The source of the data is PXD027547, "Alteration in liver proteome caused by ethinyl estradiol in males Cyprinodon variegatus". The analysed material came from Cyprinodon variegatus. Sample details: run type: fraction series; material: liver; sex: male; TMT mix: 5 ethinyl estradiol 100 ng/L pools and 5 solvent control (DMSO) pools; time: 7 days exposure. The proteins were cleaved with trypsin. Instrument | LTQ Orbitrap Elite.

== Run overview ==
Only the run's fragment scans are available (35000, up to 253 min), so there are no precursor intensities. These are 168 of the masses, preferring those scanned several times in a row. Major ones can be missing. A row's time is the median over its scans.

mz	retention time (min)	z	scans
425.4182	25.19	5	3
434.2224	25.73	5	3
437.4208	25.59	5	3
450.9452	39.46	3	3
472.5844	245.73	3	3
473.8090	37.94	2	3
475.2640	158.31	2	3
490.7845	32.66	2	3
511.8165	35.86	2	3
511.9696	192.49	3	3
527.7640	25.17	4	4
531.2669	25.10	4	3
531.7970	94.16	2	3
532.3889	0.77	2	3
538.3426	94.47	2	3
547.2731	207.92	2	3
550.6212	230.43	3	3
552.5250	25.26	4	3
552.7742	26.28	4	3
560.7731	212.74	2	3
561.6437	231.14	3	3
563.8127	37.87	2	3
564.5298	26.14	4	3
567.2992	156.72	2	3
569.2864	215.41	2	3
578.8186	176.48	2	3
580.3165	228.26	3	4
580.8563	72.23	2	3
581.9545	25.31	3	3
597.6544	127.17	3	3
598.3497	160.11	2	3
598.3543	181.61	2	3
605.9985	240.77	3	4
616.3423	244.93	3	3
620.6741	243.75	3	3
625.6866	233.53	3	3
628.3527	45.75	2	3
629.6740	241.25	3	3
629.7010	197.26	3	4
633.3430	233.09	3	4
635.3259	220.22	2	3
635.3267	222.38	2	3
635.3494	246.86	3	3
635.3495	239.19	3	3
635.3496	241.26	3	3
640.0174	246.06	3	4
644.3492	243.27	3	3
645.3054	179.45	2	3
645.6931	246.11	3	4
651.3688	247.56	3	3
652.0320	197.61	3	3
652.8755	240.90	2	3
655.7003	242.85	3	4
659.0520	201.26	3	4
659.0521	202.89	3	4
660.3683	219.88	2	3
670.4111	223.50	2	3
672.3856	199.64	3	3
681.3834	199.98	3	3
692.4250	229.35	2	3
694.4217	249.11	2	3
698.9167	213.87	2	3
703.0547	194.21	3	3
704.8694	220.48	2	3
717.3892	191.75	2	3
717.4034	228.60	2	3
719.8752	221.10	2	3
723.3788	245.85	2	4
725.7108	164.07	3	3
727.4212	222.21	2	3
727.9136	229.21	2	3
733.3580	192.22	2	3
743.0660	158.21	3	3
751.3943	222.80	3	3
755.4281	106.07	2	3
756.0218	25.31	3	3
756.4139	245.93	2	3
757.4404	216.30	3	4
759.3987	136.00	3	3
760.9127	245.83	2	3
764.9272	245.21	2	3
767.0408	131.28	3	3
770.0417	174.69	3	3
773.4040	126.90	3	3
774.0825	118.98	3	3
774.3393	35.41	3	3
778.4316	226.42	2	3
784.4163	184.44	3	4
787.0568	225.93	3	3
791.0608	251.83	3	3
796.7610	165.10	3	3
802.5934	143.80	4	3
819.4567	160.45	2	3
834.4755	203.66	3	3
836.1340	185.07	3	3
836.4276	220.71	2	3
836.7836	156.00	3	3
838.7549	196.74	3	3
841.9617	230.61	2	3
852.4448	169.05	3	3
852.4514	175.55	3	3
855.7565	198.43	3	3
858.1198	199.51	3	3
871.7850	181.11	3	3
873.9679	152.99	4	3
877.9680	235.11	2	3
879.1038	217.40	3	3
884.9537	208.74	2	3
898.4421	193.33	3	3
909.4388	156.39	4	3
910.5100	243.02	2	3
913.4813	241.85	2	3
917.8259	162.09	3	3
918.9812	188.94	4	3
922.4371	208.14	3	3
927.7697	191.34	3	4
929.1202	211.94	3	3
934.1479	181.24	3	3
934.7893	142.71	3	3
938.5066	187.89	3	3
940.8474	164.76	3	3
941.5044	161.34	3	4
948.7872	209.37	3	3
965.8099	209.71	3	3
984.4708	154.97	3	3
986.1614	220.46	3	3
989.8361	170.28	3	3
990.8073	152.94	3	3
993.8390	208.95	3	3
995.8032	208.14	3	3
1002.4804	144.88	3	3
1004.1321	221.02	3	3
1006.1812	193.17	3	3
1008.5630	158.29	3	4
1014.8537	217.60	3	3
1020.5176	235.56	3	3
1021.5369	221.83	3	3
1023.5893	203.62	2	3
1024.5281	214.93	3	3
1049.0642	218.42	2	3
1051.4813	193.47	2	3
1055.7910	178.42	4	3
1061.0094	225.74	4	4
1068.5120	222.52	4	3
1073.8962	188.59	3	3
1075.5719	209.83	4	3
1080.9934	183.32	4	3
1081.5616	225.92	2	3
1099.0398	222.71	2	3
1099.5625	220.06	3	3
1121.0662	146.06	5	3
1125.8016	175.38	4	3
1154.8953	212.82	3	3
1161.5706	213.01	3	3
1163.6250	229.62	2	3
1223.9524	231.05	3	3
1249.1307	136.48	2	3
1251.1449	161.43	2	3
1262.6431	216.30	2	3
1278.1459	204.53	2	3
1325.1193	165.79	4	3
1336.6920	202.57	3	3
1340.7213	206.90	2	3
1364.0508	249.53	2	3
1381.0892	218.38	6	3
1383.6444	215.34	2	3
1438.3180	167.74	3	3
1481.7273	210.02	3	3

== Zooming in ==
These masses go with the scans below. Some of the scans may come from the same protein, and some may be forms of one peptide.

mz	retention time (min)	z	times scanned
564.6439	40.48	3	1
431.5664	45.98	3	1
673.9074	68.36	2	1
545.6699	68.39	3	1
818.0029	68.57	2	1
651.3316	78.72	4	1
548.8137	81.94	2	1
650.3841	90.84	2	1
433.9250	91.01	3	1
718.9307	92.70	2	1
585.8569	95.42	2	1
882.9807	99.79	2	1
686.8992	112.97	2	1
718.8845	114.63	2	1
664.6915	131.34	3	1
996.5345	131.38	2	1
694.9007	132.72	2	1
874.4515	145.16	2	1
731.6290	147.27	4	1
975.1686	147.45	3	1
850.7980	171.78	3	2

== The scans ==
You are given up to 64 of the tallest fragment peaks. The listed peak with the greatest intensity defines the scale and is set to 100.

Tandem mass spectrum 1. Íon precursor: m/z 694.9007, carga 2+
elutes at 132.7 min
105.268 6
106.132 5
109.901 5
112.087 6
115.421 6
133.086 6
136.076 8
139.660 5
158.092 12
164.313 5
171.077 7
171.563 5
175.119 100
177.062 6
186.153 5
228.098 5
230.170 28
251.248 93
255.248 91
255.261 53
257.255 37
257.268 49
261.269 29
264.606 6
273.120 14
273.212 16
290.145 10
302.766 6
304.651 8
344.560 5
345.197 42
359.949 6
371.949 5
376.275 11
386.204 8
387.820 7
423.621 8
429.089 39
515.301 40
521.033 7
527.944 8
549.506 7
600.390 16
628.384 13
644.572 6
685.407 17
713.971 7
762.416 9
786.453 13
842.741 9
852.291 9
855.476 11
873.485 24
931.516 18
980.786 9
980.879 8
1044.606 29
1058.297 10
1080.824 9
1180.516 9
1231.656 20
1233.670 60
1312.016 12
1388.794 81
Peaks accounted for:
175.119: y1
290.145: y2
931.516: y9
1044.606: y10
345.197: b1
515.301: b3
628.384: b4
685.407: b5
786.453: b6
873.485: b7
158.092: y1-NH3
273.120: y2-NH3
386.204: y3-NH3
855.476: b7-H2O
600.390: a4
1388.794: precursor
112.087: Imm-R-NH3
230.170: tag ion
Likeliest peptide: (tmt)-DLGLGTSLLDR (prob. 0.99)
Source protein: Dehydrogenase/reductase 13 (A0A3Q2C8U6)

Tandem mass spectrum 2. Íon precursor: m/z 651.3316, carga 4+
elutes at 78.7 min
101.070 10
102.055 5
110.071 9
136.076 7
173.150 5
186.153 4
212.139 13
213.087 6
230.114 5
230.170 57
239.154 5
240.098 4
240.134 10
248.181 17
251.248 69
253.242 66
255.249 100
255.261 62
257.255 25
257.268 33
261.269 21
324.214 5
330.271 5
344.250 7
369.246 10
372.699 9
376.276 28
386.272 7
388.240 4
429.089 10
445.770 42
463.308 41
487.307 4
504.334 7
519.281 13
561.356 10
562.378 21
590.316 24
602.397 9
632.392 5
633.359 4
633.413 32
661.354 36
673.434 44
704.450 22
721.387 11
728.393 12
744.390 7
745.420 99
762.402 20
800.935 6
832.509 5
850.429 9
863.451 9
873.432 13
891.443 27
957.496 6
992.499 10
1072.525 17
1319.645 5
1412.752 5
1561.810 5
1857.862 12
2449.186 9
Peaks accounted for:
376.276: y1
504.334: y2
561.356: y3
721.387: y4
850.429: y5
386.272: b1
745.420: b4
957.496: b6
1072.525: b7
487.307: y2-NH3
728.393: b4-NH3
1412.752: b8-NH3
602.397: a3
101.070: Imm-Q
102.055: Imm-E
136.076: Imm-Y
230.170: tag ion
Likeliest peptide: (tmt)-RPFDPDDK(tmt)C(cam)YEC(cam)GQK(tmt) (prob. 0.99)
Source protein: Serine and arginine rich splicing factor 7b (A0A3Q2DU39)
Likely also present: (tmt)-TGMAATETQQAAVSK(tmt) [z=3] - b2 388.240, y2 463.308, b3 519.281, y3 562.378, b4 590.316, y4 633.413, b5 661.354, y5 704.450, b6 762.402, y6 832.509, b7 891.443, b11 1319.645

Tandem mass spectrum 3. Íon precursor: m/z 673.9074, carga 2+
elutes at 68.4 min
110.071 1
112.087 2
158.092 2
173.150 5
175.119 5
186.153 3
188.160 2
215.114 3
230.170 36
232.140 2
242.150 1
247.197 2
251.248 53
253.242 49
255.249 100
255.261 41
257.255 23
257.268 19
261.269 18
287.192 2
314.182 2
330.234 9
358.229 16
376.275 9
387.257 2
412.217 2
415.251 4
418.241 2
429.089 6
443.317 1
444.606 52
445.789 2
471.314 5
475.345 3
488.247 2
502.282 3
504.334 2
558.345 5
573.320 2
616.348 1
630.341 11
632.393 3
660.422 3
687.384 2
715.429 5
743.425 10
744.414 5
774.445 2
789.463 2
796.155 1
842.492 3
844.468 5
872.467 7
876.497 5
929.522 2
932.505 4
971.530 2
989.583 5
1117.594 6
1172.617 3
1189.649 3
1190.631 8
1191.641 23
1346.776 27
Peaks accounted for:
376.275: y1
475.345: y2
660.422: y4
789.463: y5
876.497: y6
989.583: y7
358.229: b1
471.314: b2
558.345: b3
687.384: b4
744.414: b5
872.467: b6
971.530: b7
330.234: a1
443.317: a2
844.468: a6
230.170: tag ion
Likeliest peptide: (tmt)-QLSEGQVK(tmt) (prob. 0.90)
Source protein: a variant or close relative of Serine/threonine-protein phosphatase (A0A3Q2D8W4)
Likely also present: (tmt)-GQSAGIVSSVGR [z=2] - y1 175.119, y2 232.140, b2 415.251, y4 418.241, b3 502.282, b4 573.320, b5 630.341, b6 743.425, y8 774.445, b7 842.492, b8 929.522

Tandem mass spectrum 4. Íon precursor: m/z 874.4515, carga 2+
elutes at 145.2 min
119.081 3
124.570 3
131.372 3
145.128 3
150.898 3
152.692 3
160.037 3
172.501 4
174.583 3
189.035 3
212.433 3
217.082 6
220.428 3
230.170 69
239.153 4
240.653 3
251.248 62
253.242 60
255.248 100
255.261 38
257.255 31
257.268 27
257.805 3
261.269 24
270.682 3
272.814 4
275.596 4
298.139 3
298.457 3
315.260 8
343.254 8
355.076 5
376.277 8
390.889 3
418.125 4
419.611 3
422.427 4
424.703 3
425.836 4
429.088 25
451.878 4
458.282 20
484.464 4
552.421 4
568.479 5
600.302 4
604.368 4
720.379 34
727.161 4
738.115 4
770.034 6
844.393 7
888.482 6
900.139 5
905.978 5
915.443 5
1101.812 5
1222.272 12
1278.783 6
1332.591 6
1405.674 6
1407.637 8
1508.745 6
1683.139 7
Peaks accounted for:
376.277: y1
915.443: y5
343.254: b1
458.282: b2
720.379: b4
315.260: a1
230.170: tag ion
Likeliest peptide: (tmt)-IDFDLSEYC(cam)K(tmt) (prob. 0.45)
Source protein: Cytosolic non-specific dipeptidase (A0A3Q2FMK7), if the peptide is right

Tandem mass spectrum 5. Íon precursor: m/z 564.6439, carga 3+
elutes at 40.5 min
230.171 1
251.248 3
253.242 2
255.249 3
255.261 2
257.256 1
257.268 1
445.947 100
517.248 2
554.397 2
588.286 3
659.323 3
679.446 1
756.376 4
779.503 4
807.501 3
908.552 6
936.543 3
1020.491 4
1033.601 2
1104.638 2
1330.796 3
Peaks accounted for:
517.248: y7
588.286: y8
659.323: y9
756.376: y10
679.446: b4
807.501: b5
936.543: b6
1033.601: b7
1104.638: b8
554.397: a3
908.552: a6
230.171: tag ion
Likeliest peptide: (tmt)-RPVPQEPAAGGGGGGR (prob. 0.90)
Source protein: Derlin (A0A3Q2G197)

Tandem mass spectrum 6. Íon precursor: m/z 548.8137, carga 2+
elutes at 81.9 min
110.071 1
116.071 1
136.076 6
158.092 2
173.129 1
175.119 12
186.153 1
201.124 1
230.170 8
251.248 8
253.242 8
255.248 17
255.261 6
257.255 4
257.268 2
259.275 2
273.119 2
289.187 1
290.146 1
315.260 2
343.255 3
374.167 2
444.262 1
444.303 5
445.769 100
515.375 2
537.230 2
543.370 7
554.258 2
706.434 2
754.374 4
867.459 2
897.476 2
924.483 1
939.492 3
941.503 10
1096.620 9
Peaks accounted for:
175.119: y1
290.146: y2
554.258: y4
754.374: y6
343.255: b1
444.303: b2
543.370: b3
706.434: b4
158.092: y1-NH3
273.119: y2-NH3
374.167: y3-NH3
537.230: y4-NH3
315.260: a1
515.375: a3
1096.620: precursor
136.076: Imm-Y
230.170: tag ion
Likeliest peptide: (tmt)-LTVYTDR (prob. 0.99)
Source protein: Leukocyte cell derived chemotaxin 2, tandem duplicate 2 (A0A3Q2DN70)

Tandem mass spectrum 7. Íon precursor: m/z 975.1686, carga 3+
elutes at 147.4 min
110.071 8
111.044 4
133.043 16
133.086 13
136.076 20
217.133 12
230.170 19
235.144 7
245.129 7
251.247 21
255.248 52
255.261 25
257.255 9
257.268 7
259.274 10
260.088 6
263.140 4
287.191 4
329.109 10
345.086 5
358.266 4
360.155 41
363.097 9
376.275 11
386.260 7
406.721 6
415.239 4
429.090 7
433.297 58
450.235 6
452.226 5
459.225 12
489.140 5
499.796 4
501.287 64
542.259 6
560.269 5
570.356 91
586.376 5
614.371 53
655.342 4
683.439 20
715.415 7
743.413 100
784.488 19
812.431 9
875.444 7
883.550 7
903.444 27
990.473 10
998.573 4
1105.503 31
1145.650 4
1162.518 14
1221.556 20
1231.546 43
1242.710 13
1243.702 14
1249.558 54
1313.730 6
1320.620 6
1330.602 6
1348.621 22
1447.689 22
Peaks accounted for:
376.275: y1
433.297: y2
570.356: y3
683.439: y4
784.488: y5
883.550: y6
998.573: y7
499.796: y7++
1145.650: y8
1242.710: y9
1313.730: y10
287.191: b1
386.260: b2
501.287: b3
614.371: b4
743.413: b5
903.444: b6
990.473: b7
1105.503: b8
1162.518: b9
1249.558: b10
1348.621: b11
1447.689: b12
1231.546: b10-H2O
1330.602: b11-H2O
358.266: a2
586.376: a4
715.415: a5
875.444: a6
1221.556: a10
217.133: internal PF-CO
235.144: internal VY-CO
245.129: internal PF
260.088: internal SDG
263.140: internal VY
345.086: internal C(cam)SD-H2O
360.155: internal PFD
363.097: internal C(cam)SD
459.225: internal PFDV
560.269: internal PFDVT
110.071: Imm-H
133.043: Imm-C(cam)
136.076: Imm-Y
230.170: tag ion
Likeliest peptide: (tmt)-GVDIEC(cam)SDGSVVYAPFDVTLHGK(tmt) (prob. 0.99)
Source protein: Leukocyte cell derived chemotaxin 2, tandem duplicate 2 (A0A3Q2DN70)

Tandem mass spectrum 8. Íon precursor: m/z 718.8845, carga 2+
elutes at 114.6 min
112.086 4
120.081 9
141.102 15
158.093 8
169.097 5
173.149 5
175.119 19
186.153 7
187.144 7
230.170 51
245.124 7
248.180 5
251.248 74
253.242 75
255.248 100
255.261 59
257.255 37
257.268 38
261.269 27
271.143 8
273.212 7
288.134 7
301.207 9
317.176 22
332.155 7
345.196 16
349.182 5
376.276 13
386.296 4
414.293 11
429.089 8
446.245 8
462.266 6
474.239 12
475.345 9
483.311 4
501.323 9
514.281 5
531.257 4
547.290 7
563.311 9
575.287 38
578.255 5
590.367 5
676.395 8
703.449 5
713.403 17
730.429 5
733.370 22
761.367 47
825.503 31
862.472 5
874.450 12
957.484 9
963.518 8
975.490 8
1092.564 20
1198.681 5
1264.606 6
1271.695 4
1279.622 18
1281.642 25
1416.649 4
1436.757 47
Peaks accounted for:
175.119: y1
349.182: y3
462.266: y4
563.311: y5
676.395: y6
862.472: y7
963.518: y8
1092.564: y9
345.196: b1
474.239: b2
575.287: b3
761.367: b4
874.450: b5
975.490: b6
158.093: y1-NH3
245.124: y2-NH3
332.155: y3-NH3
957.484: b6-H2O
446.245: a2
547.290: a3
733.370: a4
1436.757: precursor
112.086: Imm-R-NH3
230.170: tag ion
Likeliest peptide: (tmt)-DETWITISSR (prob. 0.99)
Source protein: Cytochrome P450, family 20, subfamily A, polypeptide 1 (A0A3Q2E9J9)

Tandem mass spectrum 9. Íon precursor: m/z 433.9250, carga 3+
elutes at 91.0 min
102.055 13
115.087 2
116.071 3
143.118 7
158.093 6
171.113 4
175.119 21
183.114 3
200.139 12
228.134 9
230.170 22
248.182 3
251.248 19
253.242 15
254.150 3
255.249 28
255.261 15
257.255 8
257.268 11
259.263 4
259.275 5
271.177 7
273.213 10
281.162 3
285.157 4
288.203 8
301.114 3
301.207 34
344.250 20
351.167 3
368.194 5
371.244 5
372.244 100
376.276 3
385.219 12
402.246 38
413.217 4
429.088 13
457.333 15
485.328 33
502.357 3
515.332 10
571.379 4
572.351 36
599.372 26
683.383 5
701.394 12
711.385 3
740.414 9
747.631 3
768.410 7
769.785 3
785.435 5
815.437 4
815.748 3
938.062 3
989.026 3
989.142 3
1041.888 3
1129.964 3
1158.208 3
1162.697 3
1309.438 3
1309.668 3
Peaks accounted for:
175.119: y1
288.203: y2
402.246: y3
515.332: y4
572.351: y5
701.394: y6
815.437: y7
301.207: b1
372.244: b2
485.328: b3
599.372: b4
785.435: b6
158.093: y1-NH3
271.177: y2-NH3
385.219: y3-NH3
683.383: y6-H2O
711.385: b5-NH3
768.410: b6-NH3
273.213: a1
344.250: a2
457.333: a3
571.379: a4
143.118: internal GI-CO
171.113: internal GI
200.139: internal IN-CO
228.134: internal IN
285.157: internal GIN
301.114: internal NEG
102.055: Imm-E
230.170: tag ion
Likeliest peptide: (tmt)-AAINEGINLR (prob. 0.99)
Source protein: Leukocyte cell derived chemotaxin 2, tandem duplicate 2 (A0A3Q2DN70)

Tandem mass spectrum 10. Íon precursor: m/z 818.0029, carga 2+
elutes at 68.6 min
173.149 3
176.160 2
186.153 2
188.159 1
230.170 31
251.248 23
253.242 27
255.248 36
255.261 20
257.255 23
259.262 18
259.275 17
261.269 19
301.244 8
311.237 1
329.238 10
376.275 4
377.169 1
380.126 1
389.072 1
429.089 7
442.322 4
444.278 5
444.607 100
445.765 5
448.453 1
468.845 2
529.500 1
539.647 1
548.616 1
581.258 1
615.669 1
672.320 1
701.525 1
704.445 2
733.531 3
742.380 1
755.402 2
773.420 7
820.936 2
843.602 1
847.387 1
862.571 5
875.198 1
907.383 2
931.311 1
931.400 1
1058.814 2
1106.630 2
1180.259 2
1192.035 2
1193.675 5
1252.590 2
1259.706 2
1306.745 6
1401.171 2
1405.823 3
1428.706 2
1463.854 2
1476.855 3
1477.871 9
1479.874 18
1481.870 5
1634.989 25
Peaks accounted for:
376.275: y1
733.531: y2
862.571: y3
1106.630: y5
1193.675: y6
1306.745: y7
329.238: b1
442.322: b2
773.420: b5
1259.706: b7
755.402: b5-H2O
301.244: a1
1634.989: precursor
230.170: tag ion
Likeliest peptide: (tmt)-VISEDEK(tmt)K(tmt) (prob. 0.90)
Source protein: 60S ribosomal protein L13 (A0A3Q2DCX1)

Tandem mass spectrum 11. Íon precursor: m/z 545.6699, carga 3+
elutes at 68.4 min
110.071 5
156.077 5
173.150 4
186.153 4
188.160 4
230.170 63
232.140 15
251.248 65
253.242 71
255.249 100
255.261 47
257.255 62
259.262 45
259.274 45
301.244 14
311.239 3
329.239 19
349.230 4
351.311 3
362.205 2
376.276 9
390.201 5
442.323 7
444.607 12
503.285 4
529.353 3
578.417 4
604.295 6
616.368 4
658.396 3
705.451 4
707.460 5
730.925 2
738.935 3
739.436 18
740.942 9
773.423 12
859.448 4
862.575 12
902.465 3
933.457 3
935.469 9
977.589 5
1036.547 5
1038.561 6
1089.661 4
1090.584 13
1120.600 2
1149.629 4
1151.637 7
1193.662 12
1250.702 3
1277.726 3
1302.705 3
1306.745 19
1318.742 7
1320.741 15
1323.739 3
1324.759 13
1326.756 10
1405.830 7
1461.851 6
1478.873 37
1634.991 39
Same neutral mass as scan 10, in a different charge state and at about the same time. Recurring here: scan 10's b1, b2, b5, y1 and y3.
Peaks accounted for:
376.276: y1
862.575: y3
329.239: b1
442.323: b2
529.353: b3
658.396: b4
773.423: b5
902.465: b6
301.244: a1
1634.991: precursor
230.170: tag ion
Likeliest peptide: (tmt)-VISEDEK(tmt)K(tmt) (prob. 0.90)
Source protein: 60S ribosomal protein L13 (A0A3Q2DCX1)

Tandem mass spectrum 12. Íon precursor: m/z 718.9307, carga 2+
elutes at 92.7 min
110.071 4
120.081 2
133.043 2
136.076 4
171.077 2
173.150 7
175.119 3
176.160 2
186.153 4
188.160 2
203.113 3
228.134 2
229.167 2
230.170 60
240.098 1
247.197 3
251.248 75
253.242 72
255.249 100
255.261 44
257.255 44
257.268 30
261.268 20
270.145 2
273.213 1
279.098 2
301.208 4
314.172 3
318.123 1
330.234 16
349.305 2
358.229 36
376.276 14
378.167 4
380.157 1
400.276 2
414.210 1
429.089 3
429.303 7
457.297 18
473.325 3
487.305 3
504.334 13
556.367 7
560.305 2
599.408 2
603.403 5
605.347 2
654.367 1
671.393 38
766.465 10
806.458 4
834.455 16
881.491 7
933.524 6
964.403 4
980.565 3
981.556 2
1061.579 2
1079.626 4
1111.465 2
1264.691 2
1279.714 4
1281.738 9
Peaks accounted for:
376.276: y1
504.334: y2
603.403: y3
766.465: y4
881.491: y5
980.565: y6
1079.626: y7
358.229: b1
457.297: b2
556.367: b3
671.393: b4
834.455: b5
933.524: b6
1061.579: b7
487.305: y2-NH3
654.367: b4-NH3
330.234: a1
429.303: a2
806.458: a5
314.172: internal VVD
378.167: internal VDY
136.076: Imm-Y
230.170: tag ion
Likeliest peptide: (tmt)-QVVDYVQK(tmt) (prob. 0.99)
Source protein: Cytosolic non-specific dipeptidase (A0A3Q2FMK7)

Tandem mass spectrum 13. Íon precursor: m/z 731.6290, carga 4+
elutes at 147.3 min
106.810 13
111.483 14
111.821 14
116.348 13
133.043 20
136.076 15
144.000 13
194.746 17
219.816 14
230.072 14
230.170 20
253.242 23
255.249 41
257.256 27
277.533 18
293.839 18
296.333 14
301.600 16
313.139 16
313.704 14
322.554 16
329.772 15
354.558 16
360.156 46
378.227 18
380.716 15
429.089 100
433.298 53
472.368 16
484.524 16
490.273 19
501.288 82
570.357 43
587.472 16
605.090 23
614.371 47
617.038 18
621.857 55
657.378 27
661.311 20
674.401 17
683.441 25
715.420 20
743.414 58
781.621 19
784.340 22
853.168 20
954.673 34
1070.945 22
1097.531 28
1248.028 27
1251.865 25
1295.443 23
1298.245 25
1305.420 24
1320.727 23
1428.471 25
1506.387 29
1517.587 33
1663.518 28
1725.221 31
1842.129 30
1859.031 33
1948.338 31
Same neutral mass as scan 7, at another charge and at about the same time. The peaks in common include scan 7's b3, b4, b5, y2, y3 and y4.
Peaks accounted for:
433.298: y2
570.357: y3
683.441: y4
621.857: y9++
657.378: y10++
501.288: b3
614.371: b4
743.414: b5
715.420: a5
360.156: internal PFD
133.043: Imm-C(cam)
136.076: Imm-Y
230.170: tag ion
Likeliest peptide: (tmt)-GVDIEC(cam)SDGSVVYAPFDVTLHGK(tmt) (prob. 0.90)
Source protein: Leukocyte cell derived chemotaxin 2, tandem duplicate 2 (A0A3Q2DN70)

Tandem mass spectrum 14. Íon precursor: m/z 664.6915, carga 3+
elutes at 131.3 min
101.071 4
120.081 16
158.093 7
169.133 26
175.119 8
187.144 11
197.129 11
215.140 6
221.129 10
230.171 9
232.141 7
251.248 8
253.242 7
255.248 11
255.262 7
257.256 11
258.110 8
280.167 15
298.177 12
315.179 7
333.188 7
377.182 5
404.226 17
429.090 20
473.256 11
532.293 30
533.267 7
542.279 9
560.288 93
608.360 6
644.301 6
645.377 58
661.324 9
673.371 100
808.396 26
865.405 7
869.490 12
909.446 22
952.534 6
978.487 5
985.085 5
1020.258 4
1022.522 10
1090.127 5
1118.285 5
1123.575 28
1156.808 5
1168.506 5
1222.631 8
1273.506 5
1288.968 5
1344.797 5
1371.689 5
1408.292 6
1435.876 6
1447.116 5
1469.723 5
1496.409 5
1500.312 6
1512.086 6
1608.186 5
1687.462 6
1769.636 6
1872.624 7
Peaks accounted for:
175.119: y1
232.141: y2
333.188: y3
404.226: y4
533.267: y5
661.324: y6
808.396: y7
909.446: y8
1022.522: y9
1123.575: y10
473.256: b3
560.288: b4
673.371: b5
869.490: b7
158.093: y1-NH3
315.179: y3-H2O
644.301: y6-NH3
542.279: b4-H2O
952.534: b8-H2O
532.293: a4
645.377: a5
169.133: internal PV-CO
187.144: internal TL-CO
197.129: internal PV
215.140: internal TL
258.110: internal QE
280.167: internal SIP-H2O
298.177: internal SIP
377.182: internal TFQ
101.071: Imm-Q
120.081: Imm-F
230.171: tag ion
Likeliest peptide: (tmt)-EGGSIPVTLTFQEATGR (prob. 0.99)
Source protein: Cytosolic non-specific dipeptidase (A0A3Q2FMK7)

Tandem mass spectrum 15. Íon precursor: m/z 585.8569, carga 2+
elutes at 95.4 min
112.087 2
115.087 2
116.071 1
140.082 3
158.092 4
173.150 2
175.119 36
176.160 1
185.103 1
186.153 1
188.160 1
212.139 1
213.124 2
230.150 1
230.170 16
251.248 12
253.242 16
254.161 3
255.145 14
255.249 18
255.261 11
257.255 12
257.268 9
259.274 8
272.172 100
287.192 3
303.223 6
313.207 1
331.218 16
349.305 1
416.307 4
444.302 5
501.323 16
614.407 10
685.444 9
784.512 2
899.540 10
Peaks accounted for:
175.119: y1
272.172: y2
331.218: b1
444.302: b2
501.323: b3
614.407: b4
685.444: b5
784.512: b6
899.540: b7
158.092: y1-NH3
254.161: y2-H2O
255.145: y2-NH3
303.223: a1
416.307: a2
112.087: Imm-R-NH3
230.170: tag ion
Likeliest peptide: (tmt)-TIGIAVDPR (prob. 0.99)
Source protein: 60S ribosomal protein L13 (A0A3Q2DCX1)

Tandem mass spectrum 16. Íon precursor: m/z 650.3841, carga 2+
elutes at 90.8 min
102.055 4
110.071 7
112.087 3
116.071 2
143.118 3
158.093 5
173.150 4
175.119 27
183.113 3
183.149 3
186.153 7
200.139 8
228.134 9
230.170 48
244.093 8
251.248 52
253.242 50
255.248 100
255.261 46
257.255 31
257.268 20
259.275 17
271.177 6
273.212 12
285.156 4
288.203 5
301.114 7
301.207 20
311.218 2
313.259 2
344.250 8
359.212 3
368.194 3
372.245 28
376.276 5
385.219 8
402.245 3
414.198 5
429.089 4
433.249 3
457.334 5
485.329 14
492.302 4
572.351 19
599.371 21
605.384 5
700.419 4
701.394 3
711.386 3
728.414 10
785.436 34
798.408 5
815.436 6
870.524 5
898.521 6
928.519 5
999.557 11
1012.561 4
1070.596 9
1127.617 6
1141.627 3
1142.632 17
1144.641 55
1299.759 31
Same neutral mass as scan 9, at another charge and at about the same time. Shared peaks include that scan's b4, b6, y1, y2, y3, y5, y6 and y7.
Peaks accounted for:
175.119: y1
288.203: y2
402.245: y3
572.351: y5
701.394: y6
815.436: y7
928.519: y8
999.557: y9
301.207: b1
372.245: b2
485.329: b3
599.371: b4
728.414: b5
785.436: b6
898.521: b7
1012.561: b8
158.093: y1-NH3
271.177: y2-NH3
385.219: y3-NH3
798.408: y7-NH3
711.386: b5-NH3
273.212: a1
344.250: a2
457.334: a3
700.419: a5
870.524: a7
1299.759: precursor
285.156: internal GIN
301.114: internal NEG
414.198: internal INEG
102.055: Imm-E
112.087: Imm-R-NH3
230.170: tag ion
Likeliest peptide: (tmt)-AAINEGINLR (prob. 0.99)
Source protein: Leukocyte cell derived chemotaxin 2, tandem duplicate 2 (A0A3Q2DN70)

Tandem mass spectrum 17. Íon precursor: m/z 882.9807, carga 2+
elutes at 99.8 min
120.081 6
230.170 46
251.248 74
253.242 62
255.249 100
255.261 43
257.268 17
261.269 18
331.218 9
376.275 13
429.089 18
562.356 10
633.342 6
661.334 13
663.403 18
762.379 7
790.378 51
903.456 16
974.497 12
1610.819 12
Peaks accounted for:
376.275: y1
562.356: y2
663.403: y3
331.218: b1
661.334: b4
790.378: b5
903.456: b6
974.497: b7
633.342: a4
762.379: a5
230.170: tag ion
Likeliest peptide: (tmt)-TSNEELAQTWK(tmt) (prob. 0.99)
Source protein: Nuclear protein localization protein 4 homolog (A0A3Q2DFR7)

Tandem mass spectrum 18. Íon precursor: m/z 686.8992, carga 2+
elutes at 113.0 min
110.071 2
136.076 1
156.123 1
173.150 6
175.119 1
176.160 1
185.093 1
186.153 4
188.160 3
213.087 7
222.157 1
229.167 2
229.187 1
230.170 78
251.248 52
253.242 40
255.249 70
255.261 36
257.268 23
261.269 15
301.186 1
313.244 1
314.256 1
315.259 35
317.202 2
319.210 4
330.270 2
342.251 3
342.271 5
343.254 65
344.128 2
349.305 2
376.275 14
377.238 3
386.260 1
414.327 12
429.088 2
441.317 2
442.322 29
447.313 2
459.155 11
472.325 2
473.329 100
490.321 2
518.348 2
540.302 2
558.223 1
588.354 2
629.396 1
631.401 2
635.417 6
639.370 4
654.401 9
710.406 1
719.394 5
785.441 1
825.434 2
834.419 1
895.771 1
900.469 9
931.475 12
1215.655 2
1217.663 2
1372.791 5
Peaks accounted for:
376.275: y1
473.329: y2
588.354: y3
719.394: y4
834.419: y5
931.475: y6
343.254: b1
442.322: b2
654.401: b4
785.441: b5
900.469: b6
315.259: a1
414.327: a2
1372.791: precursor
185.093: internal PD-CO
213.087: internal PD
344.128: internal PDM
459.155: internal PDMD
230.170: tag ion
Likeliest peptide: (tmt)-LVPDMDPK(tmt) (prob. 0.99)
Source protein: Cytosolic non-specific dipeptidase (A0A3Q2FMK7)
Likely also present: (tmt)-FYVADTASEAQEAAK(tmt) [z=3] - y2 447.313, y3 518.348, b2 540.302, b3 639.370, b4 710.406, b5 825.434

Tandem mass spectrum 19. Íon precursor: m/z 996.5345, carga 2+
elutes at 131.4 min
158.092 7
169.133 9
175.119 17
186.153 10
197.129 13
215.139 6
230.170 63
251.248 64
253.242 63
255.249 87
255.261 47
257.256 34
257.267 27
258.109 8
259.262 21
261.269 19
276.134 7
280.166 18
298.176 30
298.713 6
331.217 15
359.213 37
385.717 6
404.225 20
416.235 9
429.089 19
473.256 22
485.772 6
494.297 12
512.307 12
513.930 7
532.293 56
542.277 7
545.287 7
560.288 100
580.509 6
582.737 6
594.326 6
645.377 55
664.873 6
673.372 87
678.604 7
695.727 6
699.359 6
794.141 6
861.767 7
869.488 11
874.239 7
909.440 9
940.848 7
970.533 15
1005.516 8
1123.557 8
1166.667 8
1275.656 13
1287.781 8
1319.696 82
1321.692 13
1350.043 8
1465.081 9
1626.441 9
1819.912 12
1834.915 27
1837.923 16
The same neutral mass as scan 14, at another charge and at about the same time. Recurring here: that scan's b3, b4, b5, b7, y1, y4 and y8.
Peaks accounted for:
175.119: y1
404.225: y4
909.440: y8
1319.696: y12
359.213: b1
416.235: b2
473.256: b3
560.288: b4
673.372: b5
869.488: b7
970.533: b8
158.092: y1-NH3
542.277: b4-H2O
1166.667: b10-H2O
331.217: a1
532.293: a4
645.377: a5
280.166: internal SIP-H2O
298.176: internal SIP
512.307: internal PVTLT
230.170: tag ion
Likeliest peptide: (tmt)-EGGSIPVTLTFQEATGR (prob. 0.99)
Source protein: Cytosolic non-specific dipeptidase (A0A3Q2FMK7)

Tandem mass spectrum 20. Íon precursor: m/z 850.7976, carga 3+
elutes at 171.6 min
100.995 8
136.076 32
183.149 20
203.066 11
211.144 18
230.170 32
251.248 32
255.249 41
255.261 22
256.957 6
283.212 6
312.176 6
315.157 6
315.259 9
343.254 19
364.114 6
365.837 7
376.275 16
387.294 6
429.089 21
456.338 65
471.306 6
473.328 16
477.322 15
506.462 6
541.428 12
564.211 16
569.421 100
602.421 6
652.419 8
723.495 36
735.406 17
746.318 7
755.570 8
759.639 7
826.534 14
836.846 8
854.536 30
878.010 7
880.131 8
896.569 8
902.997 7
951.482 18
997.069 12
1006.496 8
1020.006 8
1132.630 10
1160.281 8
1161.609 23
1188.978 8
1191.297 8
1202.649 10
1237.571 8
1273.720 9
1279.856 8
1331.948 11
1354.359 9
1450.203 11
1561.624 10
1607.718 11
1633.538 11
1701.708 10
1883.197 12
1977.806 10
Peaks accounted for:
376.275: y1
477.322: y2
735.406: y4
951.482: y6
1161.609: y8
343.254: b1
456.338: b2
569.421: b3
723.495: b5
854.536: b6
1132.630: b8
315.259: a1
541.428: a3
183.149: internal IP-CO
203.066: internal DS
211.144: internal IP
564.211: internal PGMYD
136.076: Imm-Y
230.170: tag ion
Likeliest peptide: (tmt)-ILIPGMYDSVAPLTDEETK(tmt) (prob. 0.99)
Source protein: Cytosolic non-specific dipeptidase (A0A3Q2FMK7)

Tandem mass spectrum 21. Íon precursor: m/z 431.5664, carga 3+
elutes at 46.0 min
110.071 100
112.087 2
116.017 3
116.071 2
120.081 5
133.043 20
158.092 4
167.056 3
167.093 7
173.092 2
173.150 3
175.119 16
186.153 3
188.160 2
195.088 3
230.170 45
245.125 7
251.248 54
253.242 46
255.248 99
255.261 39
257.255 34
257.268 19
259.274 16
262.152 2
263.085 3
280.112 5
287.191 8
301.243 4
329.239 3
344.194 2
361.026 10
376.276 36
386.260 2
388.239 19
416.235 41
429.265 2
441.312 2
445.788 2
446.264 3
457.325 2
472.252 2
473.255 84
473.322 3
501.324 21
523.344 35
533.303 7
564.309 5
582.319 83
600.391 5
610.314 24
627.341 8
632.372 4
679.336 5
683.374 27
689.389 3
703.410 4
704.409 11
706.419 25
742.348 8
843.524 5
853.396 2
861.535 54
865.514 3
Peaks accounted for:
376.276: y1
523.344: y2
683.374: y3
287.191: b1
416.235: b2
473.255: b3
610.314: b4
388.239: a2
582.319: a4
110.071: Imm-H
120.081: Imm-F
133.043: Imm-C(cam)
230.170: tag ion
Likeliest peptide: (tmt)-GEGHC(cam)FK(tmt) (prob. 0.85)
Source protein: Leukocyte cell derived chemotaxin 2, tandem duplicate 2 (A0A3Q2DN70)

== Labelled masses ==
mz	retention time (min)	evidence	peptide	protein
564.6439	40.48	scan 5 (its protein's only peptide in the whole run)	(tmt)-RPVPQEPAAGGGGGGR	Derlin (A0A3Q2G197) (rests on one peptide)
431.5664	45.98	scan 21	(tmt)-GEGHC(cam)FK(tmt)	Leukocyte cell derived chemotaxin 2, tandem duplicate 2 (A0A3Q2DN70)
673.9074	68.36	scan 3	(tmt)-QLSEGQVK(tmt)	a variant or close relative of Serine/threonine-protein phosphatase (A0A3Q2D8W4)
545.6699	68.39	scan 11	(tmt)-VISEDEK(tmt)K(tmt)	60S ribosomal protein L13 (A0A3Q2DCX1)
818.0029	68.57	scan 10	(tmt)-VISEDEK(tmt)K(tmt)	60S ribosomal protein L13 (A0A3Q2DCX1)
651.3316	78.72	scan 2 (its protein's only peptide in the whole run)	(tmt)-RPFDPDDK(tmt)C(cam)YEC(cam)GQK(tmt)	Serine and arginine rich splicing factor 7b (A0A3Q2DU39) (rests on one peptide)
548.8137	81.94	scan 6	(tmt)-LTVYTDR	Leukocyte cell derived chemotaxin 2, tandem duplicate 2 (A0A3Q2DN70)
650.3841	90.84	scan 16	(tmt)-AAINEGINLR	Leukocyte cell derived chemotaxin 2, tandem duplicate 2 (A0A3Q2DN70)
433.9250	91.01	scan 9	(tmt)-AAINEGINLR	Leukocyte cell derived chemotaxin 2, tandem duplicate 2 (A0A3Q2DN70)
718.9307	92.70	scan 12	(tmt)-QVVDYVQK(tmt)	Cytosolic non-specific dipeptidase (A0A3Q2FMK7)
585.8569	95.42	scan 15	(tmt)-TIGIAVDPR	60S ribosomal protein L13 (A0A3Q2DCX1)
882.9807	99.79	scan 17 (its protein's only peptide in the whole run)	(tmt)-TSNEELAQTWK(tmt)	Nuclear protein localization protein 4 homolog (A0A3Q2DFR7) (rests on one peptide)
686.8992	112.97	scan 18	(tmt)-LVPDMDPK(tmt)	Cytosolic non-specific dipeptidase (A0A3Q2FMK7)
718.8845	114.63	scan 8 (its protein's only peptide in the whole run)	(tmt)-DETWITISSR	Cytochrome P450, family 20, subfamily A, polypeptide 1 (A0A3Q2E9J9) (rests on one peptide)
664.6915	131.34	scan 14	(tmt)-EGGSIPVTLTFQEATGR	Cytosolic non-specific dipeptidase (A0A3Q2FMK7)
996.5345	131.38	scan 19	(tmt)-EGGSIPVTLTFQEATGR	Cytosolic non-specific dipeptidase (A0A3Q2FMK7)
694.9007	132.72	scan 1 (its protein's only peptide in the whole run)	(tmt)-DLGLGTSLLDR	Dehydrogenase/reductase 13 (A0A3Q2C8U6) (rests on one peptide)
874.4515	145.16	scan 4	(tmt)-IDFDLSEYC(cam)K(tmt) (only a guess)	Cytosolic non-specific dipeptidase (A0A3Q2FMK7), if the peptide is right
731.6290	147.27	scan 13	(tmt)-GVDIEC(cam)SDGSVVYAPFDVTLHGK(tmt)	Leukocyte cell derived chemotaxin 2, tandem duplicate 2 (A0A3Q2DN70)
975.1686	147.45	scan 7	(tmt)-GVDIEC(cam)SDGSVVYAPFDVTLHGK(tmt)	Leukocyte cell derived chemotaxin 2, tandem duplicate 2 (A0A3Q2DN70)
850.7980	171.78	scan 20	(tmt)-ILIPGMYDSVAPLTDEETK(tmt)	Cytosolic non-specific dipeptidase (A0A3Q2FMK7)

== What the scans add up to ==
- Scans 6, 7, 9, 13, 16 and 21: 4 peptides of Leukocyte cell derived chemotaxin 2, tandem duplicate 2 (A0A3Q2DN70). These scans cover residues 54-83 and 86-102 of its 153 residues.
- Scans 10, 11 and 15: 2 peptides of 60S ribosomal protein L13 (A0A3Q2DCX1). These scans cover residues 93-101 and 168-175 of its 211 residues.
- Scans 12, 14, 18, 19 and 20: 4 peptides of Cytosolic non-specific dipeptidase (A0A3Q2FMK7). These scans cover residues 257-275, 344-351, 356-363 and 414-430 of its 474 residues. Scan 4 may belong here too.